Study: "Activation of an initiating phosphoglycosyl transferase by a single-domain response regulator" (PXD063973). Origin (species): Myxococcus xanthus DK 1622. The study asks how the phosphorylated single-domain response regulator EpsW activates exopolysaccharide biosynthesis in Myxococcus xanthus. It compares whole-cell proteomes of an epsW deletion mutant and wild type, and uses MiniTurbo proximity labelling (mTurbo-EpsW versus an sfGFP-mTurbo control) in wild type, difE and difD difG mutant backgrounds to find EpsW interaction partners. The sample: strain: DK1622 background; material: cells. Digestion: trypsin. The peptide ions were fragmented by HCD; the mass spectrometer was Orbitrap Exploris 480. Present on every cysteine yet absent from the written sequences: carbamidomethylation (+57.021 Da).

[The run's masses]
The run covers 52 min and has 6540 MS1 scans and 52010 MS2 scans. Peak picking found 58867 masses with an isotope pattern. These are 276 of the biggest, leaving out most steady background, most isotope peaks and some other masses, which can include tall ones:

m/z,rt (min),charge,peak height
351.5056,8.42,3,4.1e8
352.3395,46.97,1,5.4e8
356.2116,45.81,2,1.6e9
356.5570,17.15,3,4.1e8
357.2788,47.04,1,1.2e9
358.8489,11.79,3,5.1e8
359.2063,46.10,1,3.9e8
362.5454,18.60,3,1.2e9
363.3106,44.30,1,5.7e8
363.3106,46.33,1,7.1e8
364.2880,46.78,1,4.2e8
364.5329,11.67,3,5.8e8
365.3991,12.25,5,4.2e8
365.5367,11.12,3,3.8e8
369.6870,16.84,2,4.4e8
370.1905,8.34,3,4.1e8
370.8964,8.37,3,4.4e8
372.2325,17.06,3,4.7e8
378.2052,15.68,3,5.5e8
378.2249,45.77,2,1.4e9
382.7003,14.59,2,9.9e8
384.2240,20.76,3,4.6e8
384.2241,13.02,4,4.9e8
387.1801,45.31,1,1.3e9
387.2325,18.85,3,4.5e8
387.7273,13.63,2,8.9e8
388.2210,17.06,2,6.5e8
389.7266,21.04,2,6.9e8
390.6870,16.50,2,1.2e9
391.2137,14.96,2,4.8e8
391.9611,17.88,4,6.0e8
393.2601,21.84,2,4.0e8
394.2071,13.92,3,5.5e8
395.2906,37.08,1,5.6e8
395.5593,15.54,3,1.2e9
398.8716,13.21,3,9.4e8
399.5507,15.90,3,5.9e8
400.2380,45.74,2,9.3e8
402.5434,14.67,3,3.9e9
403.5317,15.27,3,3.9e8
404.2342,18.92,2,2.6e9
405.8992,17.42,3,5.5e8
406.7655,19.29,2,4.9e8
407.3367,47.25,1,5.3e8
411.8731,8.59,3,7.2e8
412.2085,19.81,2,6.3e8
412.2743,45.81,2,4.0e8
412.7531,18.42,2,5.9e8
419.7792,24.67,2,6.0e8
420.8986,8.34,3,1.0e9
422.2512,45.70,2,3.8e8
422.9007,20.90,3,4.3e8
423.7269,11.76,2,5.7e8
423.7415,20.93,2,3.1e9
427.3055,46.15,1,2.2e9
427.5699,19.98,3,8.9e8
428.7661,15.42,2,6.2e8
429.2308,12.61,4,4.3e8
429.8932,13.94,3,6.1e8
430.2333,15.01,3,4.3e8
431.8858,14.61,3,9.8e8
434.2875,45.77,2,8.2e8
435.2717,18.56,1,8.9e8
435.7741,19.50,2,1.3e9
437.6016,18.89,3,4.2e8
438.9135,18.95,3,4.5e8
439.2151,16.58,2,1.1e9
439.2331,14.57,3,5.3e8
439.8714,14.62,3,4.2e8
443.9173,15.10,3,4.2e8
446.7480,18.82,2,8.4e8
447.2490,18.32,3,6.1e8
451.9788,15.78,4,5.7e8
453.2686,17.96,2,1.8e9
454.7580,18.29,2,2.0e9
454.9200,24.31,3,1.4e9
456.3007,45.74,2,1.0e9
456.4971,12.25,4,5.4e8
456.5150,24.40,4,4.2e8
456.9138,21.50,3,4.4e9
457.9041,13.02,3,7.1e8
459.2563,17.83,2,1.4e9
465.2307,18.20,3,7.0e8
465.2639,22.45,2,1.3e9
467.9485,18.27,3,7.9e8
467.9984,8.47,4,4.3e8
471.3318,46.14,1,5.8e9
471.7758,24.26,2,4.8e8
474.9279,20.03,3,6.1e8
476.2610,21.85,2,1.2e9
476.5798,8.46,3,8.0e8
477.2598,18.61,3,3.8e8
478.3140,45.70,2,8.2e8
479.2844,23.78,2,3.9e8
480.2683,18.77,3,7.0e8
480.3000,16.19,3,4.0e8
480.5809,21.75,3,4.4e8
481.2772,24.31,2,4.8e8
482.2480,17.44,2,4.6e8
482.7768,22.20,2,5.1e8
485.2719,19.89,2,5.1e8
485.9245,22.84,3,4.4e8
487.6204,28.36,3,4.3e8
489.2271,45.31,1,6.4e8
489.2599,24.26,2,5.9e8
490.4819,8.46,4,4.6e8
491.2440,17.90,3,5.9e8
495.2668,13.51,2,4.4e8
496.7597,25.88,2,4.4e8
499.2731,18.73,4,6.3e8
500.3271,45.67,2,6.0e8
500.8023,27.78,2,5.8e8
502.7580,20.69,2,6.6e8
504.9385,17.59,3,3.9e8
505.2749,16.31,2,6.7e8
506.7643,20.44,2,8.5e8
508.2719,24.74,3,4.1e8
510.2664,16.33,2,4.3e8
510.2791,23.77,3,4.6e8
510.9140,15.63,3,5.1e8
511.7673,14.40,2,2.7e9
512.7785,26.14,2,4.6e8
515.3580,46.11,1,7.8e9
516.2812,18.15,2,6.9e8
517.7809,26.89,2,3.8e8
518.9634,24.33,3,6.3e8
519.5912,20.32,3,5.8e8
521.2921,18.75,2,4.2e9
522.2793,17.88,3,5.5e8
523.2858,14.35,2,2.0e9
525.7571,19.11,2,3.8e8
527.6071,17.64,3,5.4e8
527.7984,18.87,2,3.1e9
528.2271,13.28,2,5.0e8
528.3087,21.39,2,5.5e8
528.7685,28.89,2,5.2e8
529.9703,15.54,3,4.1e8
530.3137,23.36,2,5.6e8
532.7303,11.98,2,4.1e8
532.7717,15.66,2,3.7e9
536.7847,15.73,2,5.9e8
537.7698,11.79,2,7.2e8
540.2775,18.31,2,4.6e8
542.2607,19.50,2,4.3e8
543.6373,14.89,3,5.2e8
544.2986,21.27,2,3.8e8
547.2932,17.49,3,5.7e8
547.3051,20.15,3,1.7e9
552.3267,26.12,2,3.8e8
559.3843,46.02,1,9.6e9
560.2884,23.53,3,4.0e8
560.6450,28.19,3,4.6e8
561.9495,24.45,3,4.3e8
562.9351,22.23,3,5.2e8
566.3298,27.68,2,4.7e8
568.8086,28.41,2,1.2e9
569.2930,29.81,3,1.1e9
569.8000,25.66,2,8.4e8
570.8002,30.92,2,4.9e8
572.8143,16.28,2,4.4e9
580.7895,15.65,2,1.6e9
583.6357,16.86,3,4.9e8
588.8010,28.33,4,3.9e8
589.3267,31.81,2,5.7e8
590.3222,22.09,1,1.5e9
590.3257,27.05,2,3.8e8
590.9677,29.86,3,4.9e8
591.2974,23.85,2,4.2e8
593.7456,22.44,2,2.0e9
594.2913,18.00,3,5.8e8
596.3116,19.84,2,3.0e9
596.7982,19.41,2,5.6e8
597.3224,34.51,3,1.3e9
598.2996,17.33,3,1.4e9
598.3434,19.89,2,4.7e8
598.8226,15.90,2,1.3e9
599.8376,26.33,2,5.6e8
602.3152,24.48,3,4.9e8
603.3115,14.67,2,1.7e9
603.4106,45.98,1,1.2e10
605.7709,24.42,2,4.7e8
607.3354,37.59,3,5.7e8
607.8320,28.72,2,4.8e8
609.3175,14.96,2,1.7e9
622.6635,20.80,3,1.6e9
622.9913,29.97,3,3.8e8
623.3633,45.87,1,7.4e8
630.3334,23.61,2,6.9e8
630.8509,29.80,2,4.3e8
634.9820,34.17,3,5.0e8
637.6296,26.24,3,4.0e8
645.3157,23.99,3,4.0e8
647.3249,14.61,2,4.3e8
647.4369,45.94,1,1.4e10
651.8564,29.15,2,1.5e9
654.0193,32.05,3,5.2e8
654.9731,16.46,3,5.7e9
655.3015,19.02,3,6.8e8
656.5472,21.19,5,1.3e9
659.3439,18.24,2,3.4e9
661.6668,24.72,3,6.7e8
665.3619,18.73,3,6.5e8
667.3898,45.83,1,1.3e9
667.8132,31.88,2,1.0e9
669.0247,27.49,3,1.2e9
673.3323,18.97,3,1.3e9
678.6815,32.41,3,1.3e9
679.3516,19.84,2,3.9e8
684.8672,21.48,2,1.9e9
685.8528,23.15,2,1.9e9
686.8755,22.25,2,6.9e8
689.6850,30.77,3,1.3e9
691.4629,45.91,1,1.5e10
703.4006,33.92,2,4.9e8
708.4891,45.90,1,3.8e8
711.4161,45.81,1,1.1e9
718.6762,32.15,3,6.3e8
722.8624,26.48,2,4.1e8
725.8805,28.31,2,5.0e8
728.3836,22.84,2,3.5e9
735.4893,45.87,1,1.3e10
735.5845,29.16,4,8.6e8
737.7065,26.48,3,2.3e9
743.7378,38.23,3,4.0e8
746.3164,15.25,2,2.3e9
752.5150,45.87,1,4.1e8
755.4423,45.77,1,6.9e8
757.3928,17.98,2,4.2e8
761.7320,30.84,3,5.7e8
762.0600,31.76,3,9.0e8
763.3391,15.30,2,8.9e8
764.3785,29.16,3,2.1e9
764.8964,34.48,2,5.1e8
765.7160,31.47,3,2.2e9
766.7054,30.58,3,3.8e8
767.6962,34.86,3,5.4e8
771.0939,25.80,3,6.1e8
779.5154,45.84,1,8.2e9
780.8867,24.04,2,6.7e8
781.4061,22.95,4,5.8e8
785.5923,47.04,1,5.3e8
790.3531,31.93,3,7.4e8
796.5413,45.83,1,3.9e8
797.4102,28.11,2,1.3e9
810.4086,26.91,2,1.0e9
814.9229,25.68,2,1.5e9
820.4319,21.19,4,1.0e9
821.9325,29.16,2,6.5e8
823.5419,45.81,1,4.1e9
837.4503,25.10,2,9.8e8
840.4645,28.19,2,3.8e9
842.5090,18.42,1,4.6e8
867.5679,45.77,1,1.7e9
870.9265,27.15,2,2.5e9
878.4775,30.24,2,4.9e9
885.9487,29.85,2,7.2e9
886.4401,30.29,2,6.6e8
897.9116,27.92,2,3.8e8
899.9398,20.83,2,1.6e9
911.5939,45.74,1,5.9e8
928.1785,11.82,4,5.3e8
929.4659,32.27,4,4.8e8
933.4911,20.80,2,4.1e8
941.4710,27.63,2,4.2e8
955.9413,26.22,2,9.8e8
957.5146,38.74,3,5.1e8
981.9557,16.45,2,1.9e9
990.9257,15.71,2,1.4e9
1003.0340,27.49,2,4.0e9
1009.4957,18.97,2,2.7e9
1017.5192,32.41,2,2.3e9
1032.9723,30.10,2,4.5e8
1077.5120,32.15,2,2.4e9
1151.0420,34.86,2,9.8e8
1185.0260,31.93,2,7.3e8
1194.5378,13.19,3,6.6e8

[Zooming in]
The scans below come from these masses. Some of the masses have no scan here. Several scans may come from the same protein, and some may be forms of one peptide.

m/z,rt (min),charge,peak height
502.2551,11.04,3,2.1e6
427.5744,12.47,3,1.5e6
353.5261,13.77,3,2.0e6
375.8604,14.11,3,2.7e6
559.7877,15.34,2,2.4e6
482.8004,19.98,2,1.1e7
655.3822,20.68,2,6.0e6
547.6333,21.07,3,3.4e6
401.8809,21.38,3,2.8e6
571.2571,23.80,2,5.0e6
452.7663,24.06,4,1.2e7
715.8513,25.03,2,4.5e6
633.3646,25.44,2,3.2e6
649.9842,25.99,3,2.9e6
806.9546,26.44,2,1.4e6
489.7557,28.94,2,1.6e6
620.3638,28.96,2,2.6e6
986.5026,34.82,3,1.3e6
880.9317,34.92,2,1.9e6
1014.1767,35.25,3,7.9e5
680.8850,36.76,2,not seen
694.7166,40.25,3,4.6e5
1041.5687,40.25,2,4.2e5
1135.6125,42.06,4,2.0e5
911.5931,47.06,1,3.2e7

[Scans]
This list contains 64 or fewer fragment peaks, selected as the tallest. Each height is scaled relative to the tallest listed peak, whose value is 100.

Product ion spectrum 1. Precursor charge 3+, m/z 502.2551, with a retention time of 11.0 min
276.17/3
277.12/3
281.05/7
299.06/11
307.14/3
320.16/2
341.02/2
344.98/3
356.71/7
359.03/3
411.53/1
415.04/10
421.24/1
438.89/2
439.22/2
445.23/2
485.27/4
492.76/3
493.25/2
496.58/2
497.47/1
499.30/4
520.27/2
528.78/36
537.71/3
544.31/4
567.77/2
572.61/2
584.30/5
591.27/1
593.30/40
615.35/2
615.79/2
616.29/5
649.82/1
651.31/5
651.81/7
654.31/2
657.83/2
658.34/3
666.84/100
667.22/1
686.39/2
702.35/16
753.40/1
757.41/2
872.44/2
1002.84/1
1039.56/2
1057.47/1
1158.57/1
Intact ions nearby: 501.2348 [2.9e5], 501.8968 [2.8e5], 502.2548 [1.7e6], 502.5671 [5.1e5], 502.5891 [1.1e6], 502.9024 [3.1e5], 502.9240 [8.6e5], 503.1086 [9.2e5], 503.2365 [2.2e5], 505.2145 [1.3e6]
Potential peptides:
1) TAFESQEGRPVQR | 99%
Source protein: Non-ribosomal peptide synthase (MXAN_4601, Q1D3K4)
Peak assignments: 499.30 is y4; 356.71 is y6^2; 421.24 is y7^2; 485.27 is y8^2; 528.78 is y9^2; 593.30 is y10^2; 666.84 is y11^2; 702.35 is y12^2; 320.16 is b3; 520.27 is y9-NH3^2; 584.30 is y10-H2O^2; 657.83 is y11-H2O^2; 496.58 is parent-NH3^3; 277.12 is internal FE

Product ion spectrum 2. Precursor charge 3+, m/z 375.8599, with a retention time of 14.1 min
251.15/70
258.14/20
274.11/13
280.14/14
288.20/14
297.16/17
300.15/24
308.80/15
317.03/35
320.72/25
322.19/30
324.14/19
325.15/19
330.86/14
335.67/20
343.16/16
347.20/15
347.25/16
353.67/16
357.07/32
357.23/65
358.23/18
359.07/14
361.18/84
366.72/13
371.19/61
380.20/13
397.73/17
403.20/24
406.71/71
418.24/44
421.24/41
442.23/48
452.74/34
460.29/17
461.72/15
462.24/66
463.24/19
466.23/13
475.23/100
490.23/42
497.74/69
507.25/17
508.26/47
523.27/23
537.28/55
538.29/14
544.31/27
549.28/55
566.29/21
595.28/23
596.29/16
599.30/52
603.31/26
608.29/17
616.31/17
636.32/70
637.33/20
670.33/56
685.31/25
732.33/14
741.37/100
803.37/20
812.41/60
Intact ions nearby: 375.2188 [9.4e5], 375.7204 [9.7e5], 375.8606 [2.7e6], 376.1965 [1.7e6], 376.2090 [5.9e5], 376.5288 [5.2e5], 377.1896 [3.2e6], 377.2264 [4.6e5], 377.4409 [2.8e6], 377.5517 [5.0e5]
Potential peptides:
1) LEAAAAHWEK | 99%
Source protein: Serine/threonine protein kinase (MXAN_0525, Q1DEX9)
Peak assignments: 462.24 is y3; 599.30 is y4; 300.15 is y4^2; 670.33 is y5; 335.67 is y5^2; 741.37 is y6; 371.19 is y6^2; 812.41 is y7; 406.71 is y7^2; 442.23 is y8^2; 490.23 is b9^2; 258.14 is y2-H2O; 497.74 is y9-H2O^2; 280.14 is internal AAH; 343.16 is internal EAAA

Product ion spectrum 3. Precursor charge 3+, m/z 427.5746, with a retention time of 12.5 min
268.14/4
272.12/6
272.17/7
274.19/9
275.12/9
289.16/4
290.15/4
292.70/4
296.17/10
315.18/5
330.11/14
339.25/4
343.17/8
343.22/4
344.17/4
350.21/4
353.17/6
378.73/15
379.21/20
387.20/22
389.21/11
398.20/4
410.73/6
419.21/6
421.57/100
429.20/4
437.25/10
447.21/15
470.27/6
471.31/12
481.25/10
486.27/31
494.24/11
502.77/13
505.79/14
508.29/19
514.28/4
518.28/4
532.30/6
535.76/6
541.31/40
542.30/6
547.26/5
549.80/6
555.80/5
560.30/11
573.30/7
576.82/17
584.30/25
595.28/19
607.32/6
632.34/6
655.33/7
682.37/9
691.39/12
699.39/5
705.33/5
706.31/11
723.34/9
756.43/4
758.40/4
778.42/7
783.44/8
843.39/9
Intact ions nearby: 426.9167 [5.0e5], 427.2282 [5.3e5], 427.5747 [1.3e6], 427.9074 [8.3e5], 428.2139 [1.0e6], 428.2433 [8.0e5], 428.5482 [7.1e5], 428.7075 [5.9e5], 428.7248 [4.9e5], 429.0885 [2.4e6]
Potential peptides:
1) QAAARPLSPVDR | 99%
Source protein: Non-ribosomal peptide synthase (MXAN_4601, Q1D3K4)
Peak assignments: 290.15 is y2; 389.21 is y3; 486.27 is y4; 573.30 is y5; 783.44 is y7; 470.27 is y8^2; 505.79 is y9^2; 541.31 is y10^2; 576.82 is y11^2; 532.30 is y10-H2O^2; 481.25 is b5-NH3; 289.16 is b6-H2O^2; 691.39 is b7-NH3; 778.42 is b8-NH3; 421.57 is parent-H2O^3

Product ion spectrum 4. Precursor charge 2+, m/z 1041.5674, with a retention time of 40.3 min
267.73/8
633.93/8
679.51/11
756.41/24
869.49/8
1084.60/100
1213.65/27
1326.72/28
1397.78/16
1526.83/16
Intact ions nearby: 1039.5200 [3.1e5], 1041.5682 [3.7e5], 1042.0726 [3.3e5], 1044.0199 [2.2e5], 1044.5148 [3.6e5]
Potential peptides:
1) LVLTEEALEPTLEGILADR | 90%
Source protein: Non-ribosomal peptide synthase (MXAN_4601, Q1D3K4)
Peak assignments: 1084.60 is y10; 1213.65 is y11; 1326.72 is y12; 1397.78 is y13; 1526.83 is y14; 756.41 is b7; 869.49 is b8

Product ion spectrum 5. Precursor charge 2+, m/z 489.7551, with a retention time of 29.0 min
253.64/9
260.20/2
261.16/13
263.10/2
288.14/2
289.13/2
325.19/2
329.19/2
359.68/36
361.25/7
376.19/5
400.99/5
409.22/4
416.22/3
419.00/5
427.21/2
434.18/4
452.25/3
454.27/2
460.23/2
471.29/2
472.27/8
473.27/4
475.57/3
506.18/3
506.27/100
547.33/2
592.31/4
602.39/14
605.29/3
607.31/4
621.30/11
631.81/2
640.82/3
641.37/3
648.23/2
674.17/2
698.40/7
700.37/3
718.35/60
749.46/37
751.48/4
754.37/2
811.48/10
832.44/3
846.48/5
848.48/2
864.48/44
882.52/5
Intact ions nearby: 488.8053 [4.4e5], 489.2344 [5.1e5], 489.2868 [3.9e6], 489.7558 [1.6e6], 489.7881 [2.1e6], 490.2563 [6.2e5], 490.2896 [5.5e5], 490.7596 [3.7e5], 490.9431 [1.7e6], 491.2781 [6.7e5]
Potential peptides:
1) FLPDPFSR | 99%
Source protein: Non-ribosomal peptide synthase (MXAN_4601, Q1D3K4)
Peak assignments: 409.22 is y3; 506.27 is y4; 253.64 is y4^2; 621.30 is y5; 718.35 is y6; 359.68 is y6^2; 416.22 is y7^2; 261.16 is b2

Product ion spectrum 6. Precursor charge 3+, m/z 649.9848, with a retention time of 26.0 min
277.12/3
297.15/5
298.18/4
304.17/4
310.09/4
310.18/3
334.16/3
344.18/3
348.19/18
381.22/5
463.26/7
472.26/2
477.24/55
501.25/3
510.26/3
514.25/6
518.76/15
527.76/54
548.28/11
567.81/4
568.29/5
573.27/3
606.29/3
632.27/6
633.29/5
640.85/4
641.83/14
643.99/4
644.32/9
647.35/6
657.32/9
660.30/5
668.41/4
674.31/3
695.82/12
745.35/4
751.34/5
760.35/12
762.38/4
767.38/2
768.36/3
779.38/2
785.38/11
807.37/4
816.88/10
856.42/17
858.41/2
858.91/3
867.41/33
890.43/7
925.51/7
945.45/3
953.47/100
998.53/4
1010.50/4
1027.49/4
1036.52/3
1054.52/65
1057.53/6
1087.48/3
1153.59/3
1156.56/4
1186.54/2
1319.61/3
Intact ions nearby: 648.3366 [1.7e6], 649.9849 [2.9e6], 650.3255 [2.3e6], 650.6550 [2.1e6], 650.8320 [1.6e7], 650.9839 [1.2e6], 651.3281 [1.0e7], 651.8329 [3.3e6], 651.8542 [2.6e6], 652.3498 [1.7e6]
Potential peptides:
1) TLTLEAYEHQDVPFER | 99%
Source protein: Non-ribosomal peptide synthase (MXAN_4601, Q1D3K4)
Peak assignments: 304.17 is y2; 548.28 is y4; 647.35 is y5; 762.38 is y6; 890.43 is y7; 1027.49 is y8; 514.25 is y8^2; 1156.56 is y9; 1319.61 is y10; 660.30 is y10^2; 695.82 is y11^2; 760.35 is y12^2; 816.88 is y13^2; 867.41 is y14^2; 745.35 is y6-NH3; 751.34 is y12-H2O^2; 858.41 is y14-H2O^2; 858.91 is y14-NH3^2; 298.18 is b3-H2O; 643.99 is parent-H2O^3; 644.32 is parent-NH3^3; 344.18 is internal TLE

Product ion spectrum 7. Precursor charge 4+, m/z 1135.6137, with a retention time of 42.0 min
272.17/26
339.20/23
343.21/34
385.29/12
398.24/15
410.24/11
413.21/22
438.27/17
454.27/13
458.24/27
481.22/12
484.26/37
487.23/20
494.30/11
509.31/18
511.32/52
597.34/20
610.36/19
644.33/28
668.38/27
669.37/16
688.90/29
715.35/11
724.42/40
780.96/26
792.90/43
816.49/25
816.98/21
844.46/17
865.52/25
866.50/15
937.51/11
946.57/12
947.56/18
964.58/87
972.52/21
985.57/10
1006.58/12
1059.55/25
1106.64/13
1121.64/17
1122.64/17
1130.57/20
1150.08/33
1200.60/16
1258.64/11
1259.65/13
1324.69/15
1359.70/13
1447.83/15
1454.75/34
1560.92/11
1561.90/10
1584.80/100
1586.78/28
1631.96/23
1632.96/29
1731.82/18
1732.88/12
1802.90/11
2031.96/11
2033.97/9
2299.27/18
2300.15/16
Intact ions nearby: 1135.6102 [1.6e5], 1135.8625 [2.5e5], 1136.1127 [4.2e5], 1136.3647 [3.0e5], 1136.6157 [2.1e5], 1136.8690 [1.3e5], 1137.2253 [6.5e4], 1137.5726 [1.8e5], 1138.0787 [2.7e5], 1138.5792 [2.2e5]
Potential peptides: unidentified

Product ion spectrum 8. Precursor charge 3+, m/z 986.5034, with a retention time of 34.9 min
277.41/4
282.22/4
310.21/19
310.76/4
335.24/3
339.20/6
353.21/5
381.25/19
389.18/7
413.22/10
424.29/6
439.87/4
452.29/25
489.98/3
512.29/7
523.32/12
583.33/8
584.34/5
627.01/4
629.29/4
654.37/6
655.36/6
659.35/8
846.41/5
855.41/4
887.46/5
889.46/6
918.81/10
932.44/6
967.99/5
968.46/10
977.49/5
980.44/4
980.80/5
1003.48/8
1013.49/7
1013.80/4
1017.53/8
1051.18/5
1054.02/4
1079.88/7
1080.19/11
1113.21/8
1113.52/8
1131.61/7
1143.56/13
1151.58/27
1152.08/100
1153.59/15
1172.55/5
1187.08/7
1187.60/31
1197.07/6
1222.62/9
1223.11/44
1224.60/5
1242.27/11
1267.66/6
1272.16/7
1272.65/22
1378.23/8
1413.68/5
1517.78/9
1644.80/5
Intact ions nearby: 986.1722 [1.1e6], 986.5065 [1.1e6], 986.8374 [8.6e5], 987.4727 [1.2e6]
Potential peptides:
1) AMPLVAAPVTAYFNN(deam)QHIQMVGEQAVR selected as M+1 | 45%
2) AMPLVAAPVTAYFN(deam)NQHIQMVGEQAVR selected as M+1 | 35%
3) AMPLVAAPVTAYFNNQ(deam)HIQMVGEQAVR selected as M+1 | 10%
Source protein: EcsC family protein (MXAN_6832, Q1CXC4)
Peak assignments, taking the likeliest candidate: 659.35 is y6; 889.46 is y8; 1017.53 is y9; 1267.66 is y11; 1003.48 is y17^2; 1054.02 is y18^2; 1152.08 is y20^2; 1187.60 is y21^2; 1223.11 is y22^2; 1272.65 is y23^2; 918.81 is y25^3; 413.22 is b4; 512.29 is b5; 583.33 is b6; 654.37 is b7; 1143.56 is y20-NH3^2; 310.21 is internal PLV; 339.20 is internal VAAP; 381.25 is internal PLVA

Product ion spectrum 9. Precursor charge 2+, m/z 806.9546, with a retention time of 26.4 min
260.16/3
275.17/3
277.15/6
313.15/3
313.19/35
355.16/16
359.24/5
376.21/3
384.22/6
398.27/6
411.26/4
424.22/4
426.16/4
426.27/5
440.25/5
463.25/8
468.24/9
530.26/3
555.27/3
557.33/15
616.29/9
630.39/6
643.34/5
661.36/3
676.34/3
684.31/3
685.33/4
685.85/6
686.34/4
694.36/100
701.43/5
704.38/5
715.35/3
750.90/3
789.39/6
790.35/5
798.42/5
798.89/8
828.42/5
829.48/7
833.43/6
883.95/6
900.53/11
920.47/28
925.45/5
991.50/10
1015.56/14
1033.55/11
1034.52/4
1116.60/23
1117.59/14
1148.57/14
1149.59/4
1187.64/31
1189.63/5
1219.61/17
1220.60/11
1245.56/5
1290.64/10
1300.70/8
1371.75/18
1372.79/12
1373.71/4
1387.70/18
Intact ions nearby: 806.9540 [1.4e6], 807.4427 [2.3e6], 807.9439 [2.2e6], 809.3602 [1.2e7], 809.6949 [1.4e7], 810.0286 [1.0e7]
Potential peptides:
1) LQAIATDAQATAGLIR | 99%
Source protein: Non-ribosomal peptide synthase (MXAN_4601, Q1D3K4)
Peak assignments: 630.39 is y6; 701.43 is y7; 829.48 is y8; 900.53 is y9; 1015.56 is y10; 1116.60 is y11; 1187.64 is y12; 1300.70 is y13; 1371.75 is y14; 313.19 is b3; 426.27 is b4; 398.27 is a4

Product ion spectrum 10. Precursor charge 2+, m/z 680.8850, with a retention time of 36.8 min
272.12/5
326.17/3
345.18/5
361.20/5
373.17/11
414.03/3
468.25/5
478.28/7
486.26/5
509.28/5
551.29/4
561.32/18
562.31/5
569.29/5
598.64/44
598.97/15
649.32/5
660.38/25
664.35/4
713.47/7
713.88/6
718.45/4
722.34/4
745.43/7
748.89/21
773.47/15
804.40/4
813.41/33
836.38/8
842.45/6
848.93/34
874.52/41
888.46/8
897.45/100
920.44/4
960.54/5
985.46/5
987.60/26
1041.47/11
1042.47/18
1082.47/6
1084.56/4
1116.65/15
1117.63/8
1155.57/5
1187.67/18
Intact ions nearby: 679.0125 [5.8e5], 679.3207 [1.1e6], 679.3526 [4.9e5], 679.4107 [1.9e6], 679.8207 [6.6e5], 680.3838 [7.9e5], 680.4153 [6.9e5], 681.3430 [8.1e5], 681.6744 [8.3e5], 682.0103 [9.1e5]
Potential peptides:
1) TAAELTLVSLWR selected as M+1 | 65%
2) TAAELTLVSIWR selected as M+1 | 35%
Source protein: Non-ribosomal peptide synthase (MXAN_4601, Q1D3K4)
Peak assignments, taking the likeliest candidate: 361.20 is y2; 561.32 is y4; 660.38 is y5; 773.47 is y6; 874.52 is y7; 987.60 is y8; 1116.65 is y9; 1187.67 is y10; 373.17 is b4; 486.26 is b5; 468.25 is b5-H2O; 569.29 is b6-H2O; 345.18 is a4; 272.12 is internal AAE

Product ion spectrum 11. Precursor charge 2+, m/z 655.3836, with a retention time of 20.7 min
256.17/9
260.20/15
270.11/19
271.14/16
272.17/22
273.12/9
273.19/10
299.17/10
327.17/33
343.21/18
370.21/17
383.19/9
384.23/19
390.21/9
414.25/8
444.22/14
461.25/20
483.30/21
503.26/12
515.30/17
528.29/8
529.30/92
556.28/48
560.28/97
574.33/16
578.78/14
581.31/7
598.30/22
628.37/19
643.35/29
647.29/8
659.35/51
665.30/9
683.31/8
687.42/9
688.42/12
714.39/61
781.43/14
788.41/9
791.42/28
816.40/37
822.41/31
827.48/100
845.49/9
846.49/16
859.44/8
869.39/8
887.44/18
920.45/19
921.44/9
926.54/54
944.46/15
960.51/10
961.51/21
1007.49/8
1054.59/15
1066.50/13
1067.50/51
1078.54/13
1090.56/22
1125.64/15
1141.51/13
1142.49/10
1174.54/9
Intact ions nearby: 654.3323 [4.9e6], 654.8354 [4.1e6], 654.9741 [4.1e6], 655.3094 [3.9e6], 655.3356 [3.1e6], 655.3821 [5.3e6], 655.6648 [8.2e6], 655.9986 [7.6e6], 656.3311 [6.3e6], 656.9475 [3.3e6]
Potential peptides:
1) IAAQVLAQTAAPR | 99%
Source protein: FHA domain-containing protein (MXAN_0883, Q1DDX9)
Peak assignments: 272.17 is y2; 343.21 is y3; 414.25 is y4; 515.30 is y5; 643.35 is y6; 714.39 is y7; 827.48 is y8; 926.54 is y9; 1054.59 is y10; 1125.64 is y11; 256.17 is b3; 384.23 is b4; 483.30 is b5; 271.14 is internal AAQ; 299.17 is internal AQV; 370.21 is internal AAQV
Likely also present: NAHSATTWSGQYVGGAEAR, 3+, precursor 654.97. Ions: 503.26 is y5; 560.28 is y6; 659.35 is y7; 683.31 is b7; 822.41 is y8; 869.39 is b8; 1007.49 is y10; 1141.51 is b11

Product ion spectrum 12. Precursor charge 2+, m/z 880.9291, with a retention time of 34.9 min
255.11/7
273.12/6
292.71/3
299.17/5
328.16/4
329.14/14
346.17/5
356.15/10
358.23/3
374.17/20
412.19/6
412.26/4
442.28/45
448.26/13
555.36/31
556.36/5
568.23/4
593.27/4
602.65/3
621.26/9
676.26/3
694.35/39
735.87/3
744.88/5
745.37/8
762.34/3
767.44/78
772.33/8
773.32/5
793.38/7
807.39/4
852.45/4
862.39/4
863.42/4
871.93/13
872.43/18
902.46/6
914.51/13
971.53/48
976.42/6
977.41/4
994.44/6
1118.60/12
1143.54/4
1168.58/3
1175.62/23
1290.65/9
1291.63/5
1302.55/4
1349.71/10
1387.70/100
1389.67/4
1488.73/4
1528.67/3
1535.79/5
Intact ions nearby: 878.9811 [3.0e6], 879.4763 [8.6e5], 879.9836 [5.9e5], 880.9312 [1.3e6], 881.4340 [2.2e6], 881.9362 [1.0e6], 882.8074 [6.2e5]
Potential peptides:
1) GTNTPDGFGFPDLPLGR | 90%
Source protein: Uncharacterized protein (MXAN_2462, Q1D9J1)
Peak assignments: 442.28 is y4; 555.36 is y5; 767.44 is y7; 914.51 is y8; 971.53 is y9; 1118.60 is y10; 1175.62 is y11; 1290.65 is y12; 1387.70 is y13; 694.35 is y13^2; 1488.73 is y14; 744.88 is y14^2; 273.12 is b3; 374.17 is b4; 994.44 is b10; 735.87 is y14-H2O^2; 793.38 is y15-NH3^2; 255.11 is b3-H2O; 356.15 is b4-H2O; 568.23 is b6-H2O; 772.33 is b8-H2O; 773.32 is b8-NH3; 976.42 is b10-H2O; 977.41 is b10-NH3; 1302.55 is b13-NH3; 346.17 is a4; 871.93 is parent-H2O^2; 872.43 is parent-NH3^2; 621.26 is internal PDGFGF; 745.37 is y14^2+i

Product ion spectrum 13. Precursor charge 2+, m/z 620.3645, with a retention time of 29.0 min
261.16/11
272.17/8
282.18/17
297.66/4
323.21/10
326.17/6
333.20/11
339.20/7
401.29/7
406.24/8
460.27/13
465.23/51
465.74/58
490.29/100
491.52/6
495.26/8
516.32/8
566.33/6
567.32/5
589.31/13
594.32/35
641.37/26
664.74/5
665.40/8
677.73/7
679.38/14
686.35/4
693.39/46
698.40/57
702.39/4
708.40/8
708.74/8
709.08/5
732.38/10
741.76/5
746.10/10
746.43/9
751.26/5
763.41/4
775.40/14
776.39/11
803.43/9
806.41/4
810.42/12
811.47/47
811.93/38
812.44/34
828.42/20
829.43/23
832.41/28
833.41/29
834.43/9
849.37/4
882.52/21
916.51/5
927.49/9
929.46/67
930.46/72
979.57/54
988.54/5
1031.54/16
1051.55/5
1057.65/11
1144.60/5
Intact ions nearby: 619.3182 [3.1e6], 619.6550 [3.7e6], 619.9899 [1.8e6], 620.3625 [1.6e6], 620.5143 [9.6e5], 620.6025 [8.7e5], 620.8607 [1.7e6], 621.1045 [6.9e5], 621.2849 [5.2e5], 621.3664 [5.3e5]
Potential peptides:
1) FIPALGPNALAR | 90%
Source protein: Serine/threonine protein kinase (MXAN_0525, Q1DEX9)
Peak assignments: 641.37 is y6; 698.40 is y7; 811.47 is y8; 406.24 is y8^2; 882.52 is y9; 979.57 is y10; 490.29 is y10^2; 261.16 is b2; 282.18 is internal IPA; 339.20 is internal PALG
Likely also present: AYPPKGDVVPGWEWVR, 3+, precursor 619.32. Ions: 460.27 is y3; 589.31 is y4; 828.42 is b8; 832.41 is y6; 927.49 is b9; 929.46 is y7

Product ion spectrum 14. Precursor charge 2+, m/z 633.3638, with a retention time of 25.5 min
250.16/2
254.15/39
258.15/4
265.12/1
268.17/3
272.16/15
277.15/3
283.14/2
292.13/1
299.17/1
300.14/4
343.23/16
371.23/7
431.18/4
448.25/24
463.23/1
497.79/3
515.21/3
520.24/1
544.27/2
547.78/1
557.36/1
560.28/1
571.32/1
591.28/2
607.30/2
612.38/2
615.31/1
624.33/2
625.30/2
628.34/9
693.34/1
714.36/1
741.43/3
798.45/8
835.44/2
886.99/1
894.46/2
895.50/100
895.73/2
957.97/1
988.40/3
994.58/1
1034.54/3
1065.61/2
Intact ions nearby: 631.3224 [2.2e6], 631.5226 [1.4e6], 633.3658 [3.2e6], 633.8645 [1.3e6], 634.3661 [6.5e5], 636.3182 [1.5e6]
Potential peptides:
1) LSAVPGLGAEVPR | 99%
Source protein: Serine/threonine protein kinase (MXAN_0525, Q1DEX9)
Peak assignments: 571.32 is y5; 628.34 is y6; 741.43 is y7; 798.45 is y8; 448.25 is y9^2; 994.58 is y10; 497.79 is y10^2; 1065.61 is y11; 272.16 is b3; 371.23 is b4; 895.50 is b10; 254.15 is b3-H2O; 343.23 is a4; 258.15 is internal SAV; 268.17 is internal AVP; 299.17 is internal GLGA

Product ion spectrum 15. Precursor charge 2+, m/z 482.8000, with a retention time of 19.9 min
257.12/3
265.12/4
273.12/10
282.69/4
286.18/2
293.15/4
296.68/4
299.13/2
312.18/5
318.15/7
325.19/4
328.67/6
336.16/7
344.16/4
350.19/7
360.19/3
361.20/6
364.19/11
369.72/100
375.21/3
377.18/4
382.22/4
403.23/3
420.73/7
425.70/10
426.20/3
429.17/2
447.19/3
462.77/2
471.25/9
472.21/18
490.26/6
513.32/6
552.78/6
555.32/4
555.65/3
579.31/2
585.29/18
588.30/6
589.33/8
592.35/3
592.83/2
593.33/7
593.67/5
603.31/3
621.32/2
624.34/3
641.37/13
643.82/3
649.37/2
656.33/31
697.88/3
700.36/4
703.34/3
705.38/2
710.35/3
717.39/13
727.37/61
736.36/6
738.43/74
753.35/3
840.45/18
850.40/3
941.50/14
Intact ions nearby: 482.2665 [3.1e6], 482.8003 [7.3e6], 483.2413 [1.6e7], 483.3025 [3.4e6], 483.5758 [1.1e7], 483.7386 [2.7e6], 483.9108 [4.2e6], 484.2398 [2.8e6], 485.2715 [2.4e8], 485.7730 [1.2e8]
Potential peptides:
1) LLPQRPLGA | 45%
Source protein: Response regulator (MXAN_0462, Q1DF41), if the peptide is right
Peak assignments: 513.32 is y5; 641.37 is y6; 738.43 is y7; 369.72 is y7^2; 624.34 is y6-NH3; 361.20 is y7-NH3^2; 382.22 is internal PQR
Likely also present: SGQAYTIAALCHR, 3+, precursor 483.24. Ions: 273.12 is b3; 312.18 is y2; 344.16 is b4; 472.21 is y3; 585.29 is y4; 656.33 is y5; 727.37 is y6; 840.45 is y7; 941.50 is y8

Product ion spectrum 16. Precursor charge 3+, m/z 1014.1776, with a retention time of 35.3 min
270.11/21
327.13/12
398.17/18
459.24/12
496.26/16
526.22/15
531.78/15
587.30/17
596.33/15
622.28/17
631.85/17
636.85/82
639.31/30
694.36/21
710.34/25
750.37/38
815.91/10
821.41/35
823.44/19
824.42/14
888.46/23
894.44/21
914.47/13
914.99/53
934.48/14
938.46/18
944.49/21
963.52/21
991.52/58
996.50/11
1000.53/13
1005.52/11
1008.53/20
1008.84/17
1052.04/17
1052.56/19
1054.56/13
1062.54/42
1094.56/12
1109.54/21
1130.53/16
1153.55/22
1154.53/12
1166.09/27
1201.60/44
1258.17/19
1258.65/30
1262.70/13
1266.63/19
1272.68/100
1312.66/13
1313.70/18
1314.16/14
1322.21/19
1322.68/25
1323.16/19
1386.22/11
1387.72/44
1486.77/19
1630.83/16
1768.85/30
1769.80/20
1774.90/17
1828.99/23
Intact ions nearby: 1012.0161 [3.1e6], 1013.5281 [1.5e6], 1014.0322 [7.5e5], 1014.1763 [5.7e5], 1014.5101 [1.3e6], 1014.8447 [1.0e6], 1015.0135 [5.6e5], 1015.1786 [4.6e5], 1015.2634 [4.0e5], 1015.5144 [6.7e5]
Potential peptides:
1) GPDGAQLALDSQLGSGSVDPLAGLAYQHFR | 99%
Source protein: Transporter (MXAN_6976, Q1CWY2)
Peak assignments: 459.24 is y3; 587.30 is y4; 750.37 is y5; 821.41 is y6; 934.48 is y7; 991.52 is y8; 496.26 is y8^2; 1062.54 is y9; 531.78 is y9^2; 1272.68 is y11; 636.85 is y11^2; 1387.72 is y12; 694.36 is y12^2; 1486.77 is y13; 1630.83 is y15; 815.91 is y15^2; 1774.90 is y17; 944.49 is y18^2; 1008.53 is y19^2; 1052.04 is y20^2; 1109.54 is y21^2; 1166.09 is y22^2; 1201.60 is y23^2; 1258.17 is y24^2; 1386.22 is y27^2; 270.11 is b3; 327.13 is b4; 398.17 is b5; 526.22 is b6; 639.31 is b7; 710.34 is b8; 823.44 is b9; 938.46 is b10; 1153.55 is b12; 1266.63 is b13; 1768.85 is b19; 622.28 is b7-NH3

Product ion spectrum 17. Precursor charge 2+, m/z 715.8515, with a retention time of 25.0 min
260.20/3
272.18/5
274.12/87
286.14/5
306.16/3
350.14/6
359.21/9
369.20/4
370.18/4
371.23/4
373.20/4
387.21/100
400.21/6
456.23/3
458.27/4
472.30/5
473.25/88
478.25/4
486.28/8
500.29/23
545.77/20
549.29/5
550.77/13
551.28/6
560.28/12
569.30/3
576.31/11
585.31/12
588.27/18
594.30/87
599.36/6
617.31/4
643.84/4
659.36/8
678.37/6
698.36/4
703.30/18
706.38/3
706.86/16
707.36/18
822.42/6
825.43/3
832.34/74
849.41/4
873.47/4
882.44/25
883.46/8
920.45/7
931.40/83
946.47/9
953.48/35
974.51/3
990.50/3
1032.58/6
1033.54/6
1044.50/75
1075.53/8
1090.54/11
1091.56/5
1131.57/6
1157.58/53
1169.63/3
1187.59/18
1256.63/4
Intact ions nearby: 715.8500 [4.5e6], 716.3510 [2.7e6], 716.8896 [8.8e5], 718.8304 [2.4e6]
Potential peptides:
1) CLLLVEDDPSNR | 99%
Source protein: Response regulator (MXAN_0462, Q1DF41)
Peak assignments: 473.25 is y4; 588.27 is y5; 703.30 is y6; 832.34 is y7; 1044.50 is y9; 1157.58 is y10; 274.12 is b2; 387.21 is b3; 500.29 is b4; 599.36 is b5; 369.20 is b3-H2O; 359.21 is a3

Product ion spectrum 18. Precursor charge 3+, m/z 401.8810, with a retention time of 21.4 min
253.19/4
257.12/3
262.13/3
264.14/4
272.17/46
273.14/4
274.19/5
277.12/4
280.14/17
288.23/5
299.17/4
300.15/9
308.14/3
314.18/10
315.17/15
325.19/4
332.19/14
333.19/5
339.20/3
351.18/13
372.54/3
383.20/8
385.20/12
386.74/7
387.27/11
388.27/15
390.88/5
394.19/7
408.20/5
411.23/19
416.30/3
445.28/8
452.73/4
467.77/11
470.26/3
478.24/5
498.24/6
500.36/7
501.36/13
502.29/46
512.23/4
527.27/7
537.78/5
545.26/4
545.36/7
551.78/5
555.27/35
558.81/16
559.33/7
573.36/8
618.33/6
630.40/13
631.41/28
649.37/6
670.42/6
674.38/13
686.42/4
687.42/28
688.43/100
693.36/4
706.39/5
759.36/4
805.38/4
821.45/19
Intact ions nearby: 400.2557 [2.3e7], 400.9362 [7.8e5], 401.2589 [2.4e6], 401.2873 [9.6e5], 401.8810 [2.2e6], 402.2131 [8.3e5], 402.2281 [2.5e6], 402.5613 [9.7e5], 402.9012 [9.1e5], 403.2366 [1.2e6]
Potential peptides:
1) AHAAFGFGLQGK | 99%
Source protein: Outer membrane protein beta-barrel domain-containing protein (MXAN_7340, Q1CVX0)
Peak assignments: 332.19 is y3; 445.28 is y4; 502.29 is y5; 649.37 is y6; 325.19 is y6^2; 706.39 is y7; 280.14 is b3; 351.18 is b4; 498.24 is b5; 555.27 is b6; 759.36 is b8; 314.18 is y3-H2O; 315.17 is y3-NH3; 262.13 is b3-H2O; 299.17 is internal GLQ

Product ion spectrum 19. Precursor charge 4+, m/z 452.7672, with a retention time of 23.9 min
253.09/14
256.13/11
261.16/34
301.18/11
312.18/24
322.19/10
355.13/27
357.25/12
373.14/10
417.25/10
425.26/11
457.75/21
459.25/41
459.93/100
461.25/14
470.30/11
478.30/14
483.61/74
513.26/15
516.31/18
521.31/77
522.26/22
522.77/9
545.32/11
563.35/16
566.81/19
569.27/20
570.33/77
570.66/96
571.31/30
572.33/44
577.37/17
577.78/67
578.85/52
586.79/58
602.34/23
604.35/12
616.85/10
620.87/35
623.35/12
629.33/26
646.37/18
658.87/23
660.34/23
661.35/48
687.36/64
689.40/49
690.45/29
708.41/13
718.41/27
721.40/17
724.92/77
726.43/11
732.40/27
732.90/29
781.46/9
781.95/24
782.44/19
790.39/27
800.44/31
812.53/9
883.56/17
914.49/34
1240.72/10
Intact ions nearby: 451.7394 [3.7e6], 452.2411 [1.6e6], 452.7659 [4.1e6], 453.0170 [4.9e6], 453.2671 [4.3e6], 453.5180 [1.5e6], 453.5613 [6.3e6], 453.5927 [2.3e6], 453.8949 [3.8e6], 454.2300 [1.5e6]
Potential peptides:
1) VFLAHDTLLERPVAVK | 90%
Source protein: Serine/threonine protein kinase (MXAN_0525, Q1DEX9)
Peak assignments: 563.35 is y10^2; 1240.72 is y11; 620.87 is y11^2; 689.40 is y12^2; 459.93 is y12^3; 724.92 is y13^2; 483.61 is y13^3; 781.46 is y14^2; 521.31 is y14^3; 570.33 is y15^3; 781.95 is b14^2; 322.19 is internal LAH; 570.66 is y15^3+i
Likely also present: SVEENLDLFHR, 3+, precursor 453.56. Ions: 312.18 is y2; 459.25 is y3; 572.33 is y4; 687.36 is y5; 800.44 is y6; 914.49 is y7

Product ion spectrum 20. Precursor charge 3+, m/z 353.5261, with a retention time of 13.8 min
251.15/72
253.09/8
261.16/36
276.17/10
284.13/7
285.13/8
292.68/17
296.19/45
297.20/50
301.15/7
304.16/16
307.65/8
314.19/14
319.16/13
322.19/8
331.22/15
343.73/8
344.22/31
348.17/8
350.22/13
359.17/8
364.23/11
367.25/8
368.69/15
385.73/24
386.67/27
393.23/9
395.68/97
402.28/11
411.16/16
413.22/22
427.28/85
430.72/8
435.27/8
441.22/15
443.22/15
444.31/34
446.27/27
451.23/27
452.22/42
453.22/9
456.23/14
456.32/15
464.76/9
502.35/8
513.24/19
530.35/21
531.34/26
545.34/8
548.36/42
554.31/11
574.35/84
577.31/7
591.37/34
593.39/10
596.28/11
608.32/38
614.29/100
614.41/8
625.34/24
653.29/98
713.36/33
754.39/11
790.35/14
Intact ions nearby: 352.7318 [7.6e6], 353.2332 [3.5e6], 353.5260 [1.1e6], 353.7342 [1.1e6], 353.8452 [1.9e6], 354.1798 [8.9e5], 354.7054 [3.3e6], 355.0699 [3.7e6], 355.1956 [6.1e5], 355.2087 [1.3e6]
Potential peptides:
1) VVFVTGHDGK | 99%
Source protein: Response regulator (MXAN_0462, Q1DF41)
Peak assignments: 319.16 is y3; 513.24 is y5; 614.29 is y6; 307.65 is y6^2; 713.36 is y7; 430.72 is y8^2; 301.15 is y3-H2O; 596.28 is y6-H2O

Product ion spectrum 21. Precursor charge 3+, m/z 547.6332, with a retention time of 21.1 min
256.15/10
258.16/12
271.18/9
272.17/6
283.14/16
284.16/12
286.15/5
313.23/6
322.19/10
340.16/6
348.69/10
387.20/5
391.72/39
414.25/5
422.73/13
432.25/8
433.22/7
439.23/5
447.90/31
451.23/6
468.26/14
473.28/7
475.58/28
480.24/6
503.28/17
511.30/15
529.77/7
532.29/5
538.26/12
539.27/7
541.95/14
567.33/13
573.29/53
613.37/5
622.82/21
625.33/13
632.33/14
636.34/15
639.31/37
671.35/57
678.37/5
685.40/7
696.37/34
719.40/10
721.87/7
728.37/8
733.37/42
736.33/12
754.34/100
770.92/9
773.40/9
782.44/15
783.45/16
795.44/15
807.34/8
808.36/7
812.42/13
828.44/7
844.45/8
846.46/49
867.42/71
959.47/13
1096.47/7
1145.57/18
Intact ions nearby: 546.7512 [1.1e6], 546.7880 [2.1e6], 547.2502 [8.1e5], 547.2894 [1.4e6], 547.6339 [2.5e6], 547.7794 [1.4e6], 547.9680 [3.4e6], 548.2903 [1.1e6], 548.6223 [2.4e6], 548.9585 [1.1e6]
Potential peptides:
1) DIKPGNAVLTEAGEVK | 90%
Source protein: Serine/threonine protein kinase (MXAN_0525, Q1DEX9)
Peak assignments: 432.25 is y4; 503.28 is y5; 632.33 is y6; 733.37 is y7; 846.46 is y8; 625.33 is b6; 696.37 is b7; 348.69 is b7^2; 795.44 is b8; 828.44 is y8-H2O; 340.16 is internal PGNA; 439.23 is internal PGNAV
Likely also present: AGVIDTSEFR, 2+, precursor 547.78. Ions: 322.19 is y2; 451.23 is y3; 538.26 is y4; 639.31 is y5; 754.34 is y6; 867.42 is y7

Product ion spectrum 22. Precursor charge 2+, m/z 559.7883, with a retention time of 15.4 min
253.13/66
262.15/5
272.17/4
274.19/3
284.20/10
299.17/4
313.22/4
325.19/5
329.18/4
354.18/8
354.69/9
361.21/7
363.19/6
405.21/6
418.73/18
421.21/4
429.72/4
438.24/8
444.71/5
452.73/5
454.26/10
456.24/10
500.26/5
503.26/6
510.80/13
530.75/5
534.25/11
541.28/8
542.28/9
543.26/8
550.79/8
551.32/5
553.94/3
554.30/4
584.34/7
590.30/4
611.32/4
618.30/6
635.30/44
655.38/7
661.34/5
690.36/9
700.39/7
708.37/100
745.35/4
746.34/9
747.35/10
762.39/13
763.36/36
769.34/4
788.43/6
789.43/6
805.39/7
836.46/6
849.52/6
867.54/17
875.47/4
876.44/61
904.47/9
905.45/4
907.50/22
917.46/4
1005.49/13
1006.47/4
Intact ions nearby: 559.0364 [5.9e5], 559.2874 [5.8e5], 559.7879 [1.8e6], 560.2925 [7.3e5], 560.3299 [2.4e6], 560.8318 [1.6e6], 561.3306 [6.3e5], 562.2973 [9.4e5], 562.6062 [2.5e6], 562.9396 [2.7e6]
Potential peptides:
1) LELQTETER | 99%
Source protein: Non-ribosomal peptide synthase (MXAN_4601, Q1D3K4)
Peak assignments: 405.21 is y3; 534.25 is y4; 635.30 is y5; 763.36 is y6; 876.44 is y7; 1005.49 is y8; 745.35 is y6-H2O; 429.72 is y7-H2O^2

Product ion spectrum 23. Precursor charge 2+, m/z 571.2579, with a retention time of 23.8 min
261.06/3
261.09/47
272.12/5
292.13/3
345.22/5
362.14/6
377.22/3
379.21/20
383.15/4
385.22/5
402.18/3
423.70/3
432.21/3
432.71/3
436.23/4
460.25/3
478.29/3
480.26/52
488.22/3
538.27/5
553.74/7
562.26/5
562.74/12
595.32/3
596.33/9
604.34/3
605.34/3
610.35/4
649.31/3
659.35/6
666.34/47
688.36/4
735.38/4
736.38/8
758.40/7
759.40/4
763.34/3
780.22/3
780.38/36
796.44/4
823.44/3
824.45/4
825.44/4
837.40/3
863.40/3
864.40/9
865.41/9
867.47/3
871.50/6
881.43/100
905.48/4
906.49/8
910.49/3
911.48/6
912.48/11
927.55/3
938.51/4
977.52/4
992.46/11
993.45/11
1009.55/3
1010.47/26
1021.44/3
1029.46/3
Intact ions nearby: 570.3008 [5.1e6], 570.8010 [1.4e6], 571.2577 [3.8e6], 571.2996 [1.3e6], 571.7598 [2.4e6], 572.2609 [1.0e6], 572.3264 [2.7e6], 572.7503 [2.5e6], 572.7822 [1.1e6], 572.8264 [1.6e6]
Potential peptides:
1) METNWTFGR | 99%
Source protein: Response regulator (MXAN_0462, Q1DF41)
Peak assignments: 379.21 is y3; 480.26 is y4; 666.34 is y5; 780.38 is y6; 881.43 is y7; 1010.47 is y8; 261.09 is b2; 362.14 is b3; 649.31 is y5-NH3; 864.40 is y7-NH3; 432.21 is y7-H2O^2; 432.71 is y7-NH3^2; 992.46 is y8-H2O; 993.45 is y8-NH3; 402.18 is internal TNW; 865.41 is y7-NH3+i

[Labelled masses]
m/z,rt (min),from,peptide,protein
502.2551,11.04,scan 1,TAFESQEGRPVQR,Non-ribosomal peptide synthase (Q1D3K4)
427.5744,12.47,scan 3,QAAARPLSPVDR,Non-ribosomal peptide synthase (Q1D3K4)
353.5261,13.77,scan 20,VVFVTGHDGK,Response regulator (Q1DF41)
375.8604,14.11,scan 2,LEAAAAHWEK,Serine/threonine protein kinase (Q1DEX9)
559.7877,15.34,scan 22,LELQTETER,Non-ribosomal peptide synthase (Q1D3K4)
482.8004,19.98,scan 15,LLPQRPLGA (only a guess),"Response regulator (Q1DF41), if the peptide is right"
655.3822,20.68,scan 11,IAAQVLAQTAAPR,FHA domain-containing protein (Q1DDX9)
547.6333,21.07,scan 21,DIKPGNAVLTEAGEVK,Serine/threonine protein kinase (Q1DEX9)
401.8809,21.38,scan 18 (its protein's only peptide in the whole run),AHAAFGFGLQGK,Outer membrane protein beta-barrel domain-containing protein (Q1CVX0) (rests on one peptide)
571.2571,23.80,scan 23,METNWTFGR,Response regulator (Q1DF41)
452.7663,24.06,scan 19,VFLAHDTLLERPVAVK,Serine/threonine protein kinase (Q1DEX9)
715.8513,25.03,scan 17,CLLLVEDDPSNR,Response regulator (Q1DF41)
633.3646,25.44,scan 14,LSAVPGLGAEVPR,Serine/threonine protein kinase (Q1DEX9)
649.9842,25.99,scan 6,TLTLEAYEHQDVPFER,Non-ribosomal peptide synthase (Q1D3K4)
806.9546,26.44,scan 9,LQAIATDAQATAGLIR,Non-ribosomal peptide synthase (Q1D3K4)
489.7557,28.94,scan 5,FLPDPFSR,Non-ribosomal peptide synthase (Q1D3K4)
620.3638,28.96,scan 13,FIPALGPNALAR,Serine/threonine protein kinase (Q1DEX9)
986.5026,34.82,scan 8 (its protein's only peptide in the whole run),AMPLVAAPVTAYFNN(deam)QHIQMVGEQAVR selected as M+1 (uncertain),EcsC family protein (Q1CXC4) (rests on one peptide)
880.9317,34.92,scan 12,GTNTPDGFGFPDLPLGR,Uncharacterized protein (Q1D9J1)
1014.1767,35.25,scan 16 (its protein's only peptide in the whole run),GPDGAQLALDSQLGSGSVDPLAGLAYQHFR,Transporter (Q1CWY2) (rests on one peptide)
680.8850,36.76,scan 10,TAAELTLVSLWR selected as M+1 (I or L uncertain),Non-ribosomal peptide synthase (Q1D3K4)
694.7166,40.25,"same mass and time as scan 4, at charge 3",LVLTEEALEPTLEGILADR,Non-ribosomal peptide synthase (Q1D3K4)
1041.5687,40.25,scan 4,LVLTEEALEPTLEGILADR,Non-ribosomal peptide synthase (Q1D3K4)
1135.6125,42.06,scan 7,unassigned,-
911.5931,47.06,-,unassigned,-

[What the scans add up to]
- Scans 1, 3, 4, 5, 6, 9, 10 and 22: 8 peptides of Non-ribosomal peptide synthase (MXAN_4601, Q1D3K4). These scans cover residues 108-123, 2314-2332, 2577-2584, 2726-2737, 2802-2813, 2872-2884, 3130-3145 and 3249-3257 of its 3292 residues.
- Scans 2, 13, 14, 19 and 21: 5 peptides of Serine/threonine protein kinase (MXAN_0525, Q1DEX9). These scans cover residues 36-63, 139-154, 502-514 and 702-711 of its 1274 residues.
- Scans 17, 20 and 23: 3 peptides of Response regulator (MXAN_0462, Q1DF41). These scans cover residues 2-22 and 85-94 of its 127 residues. Scan 15 may belong here too.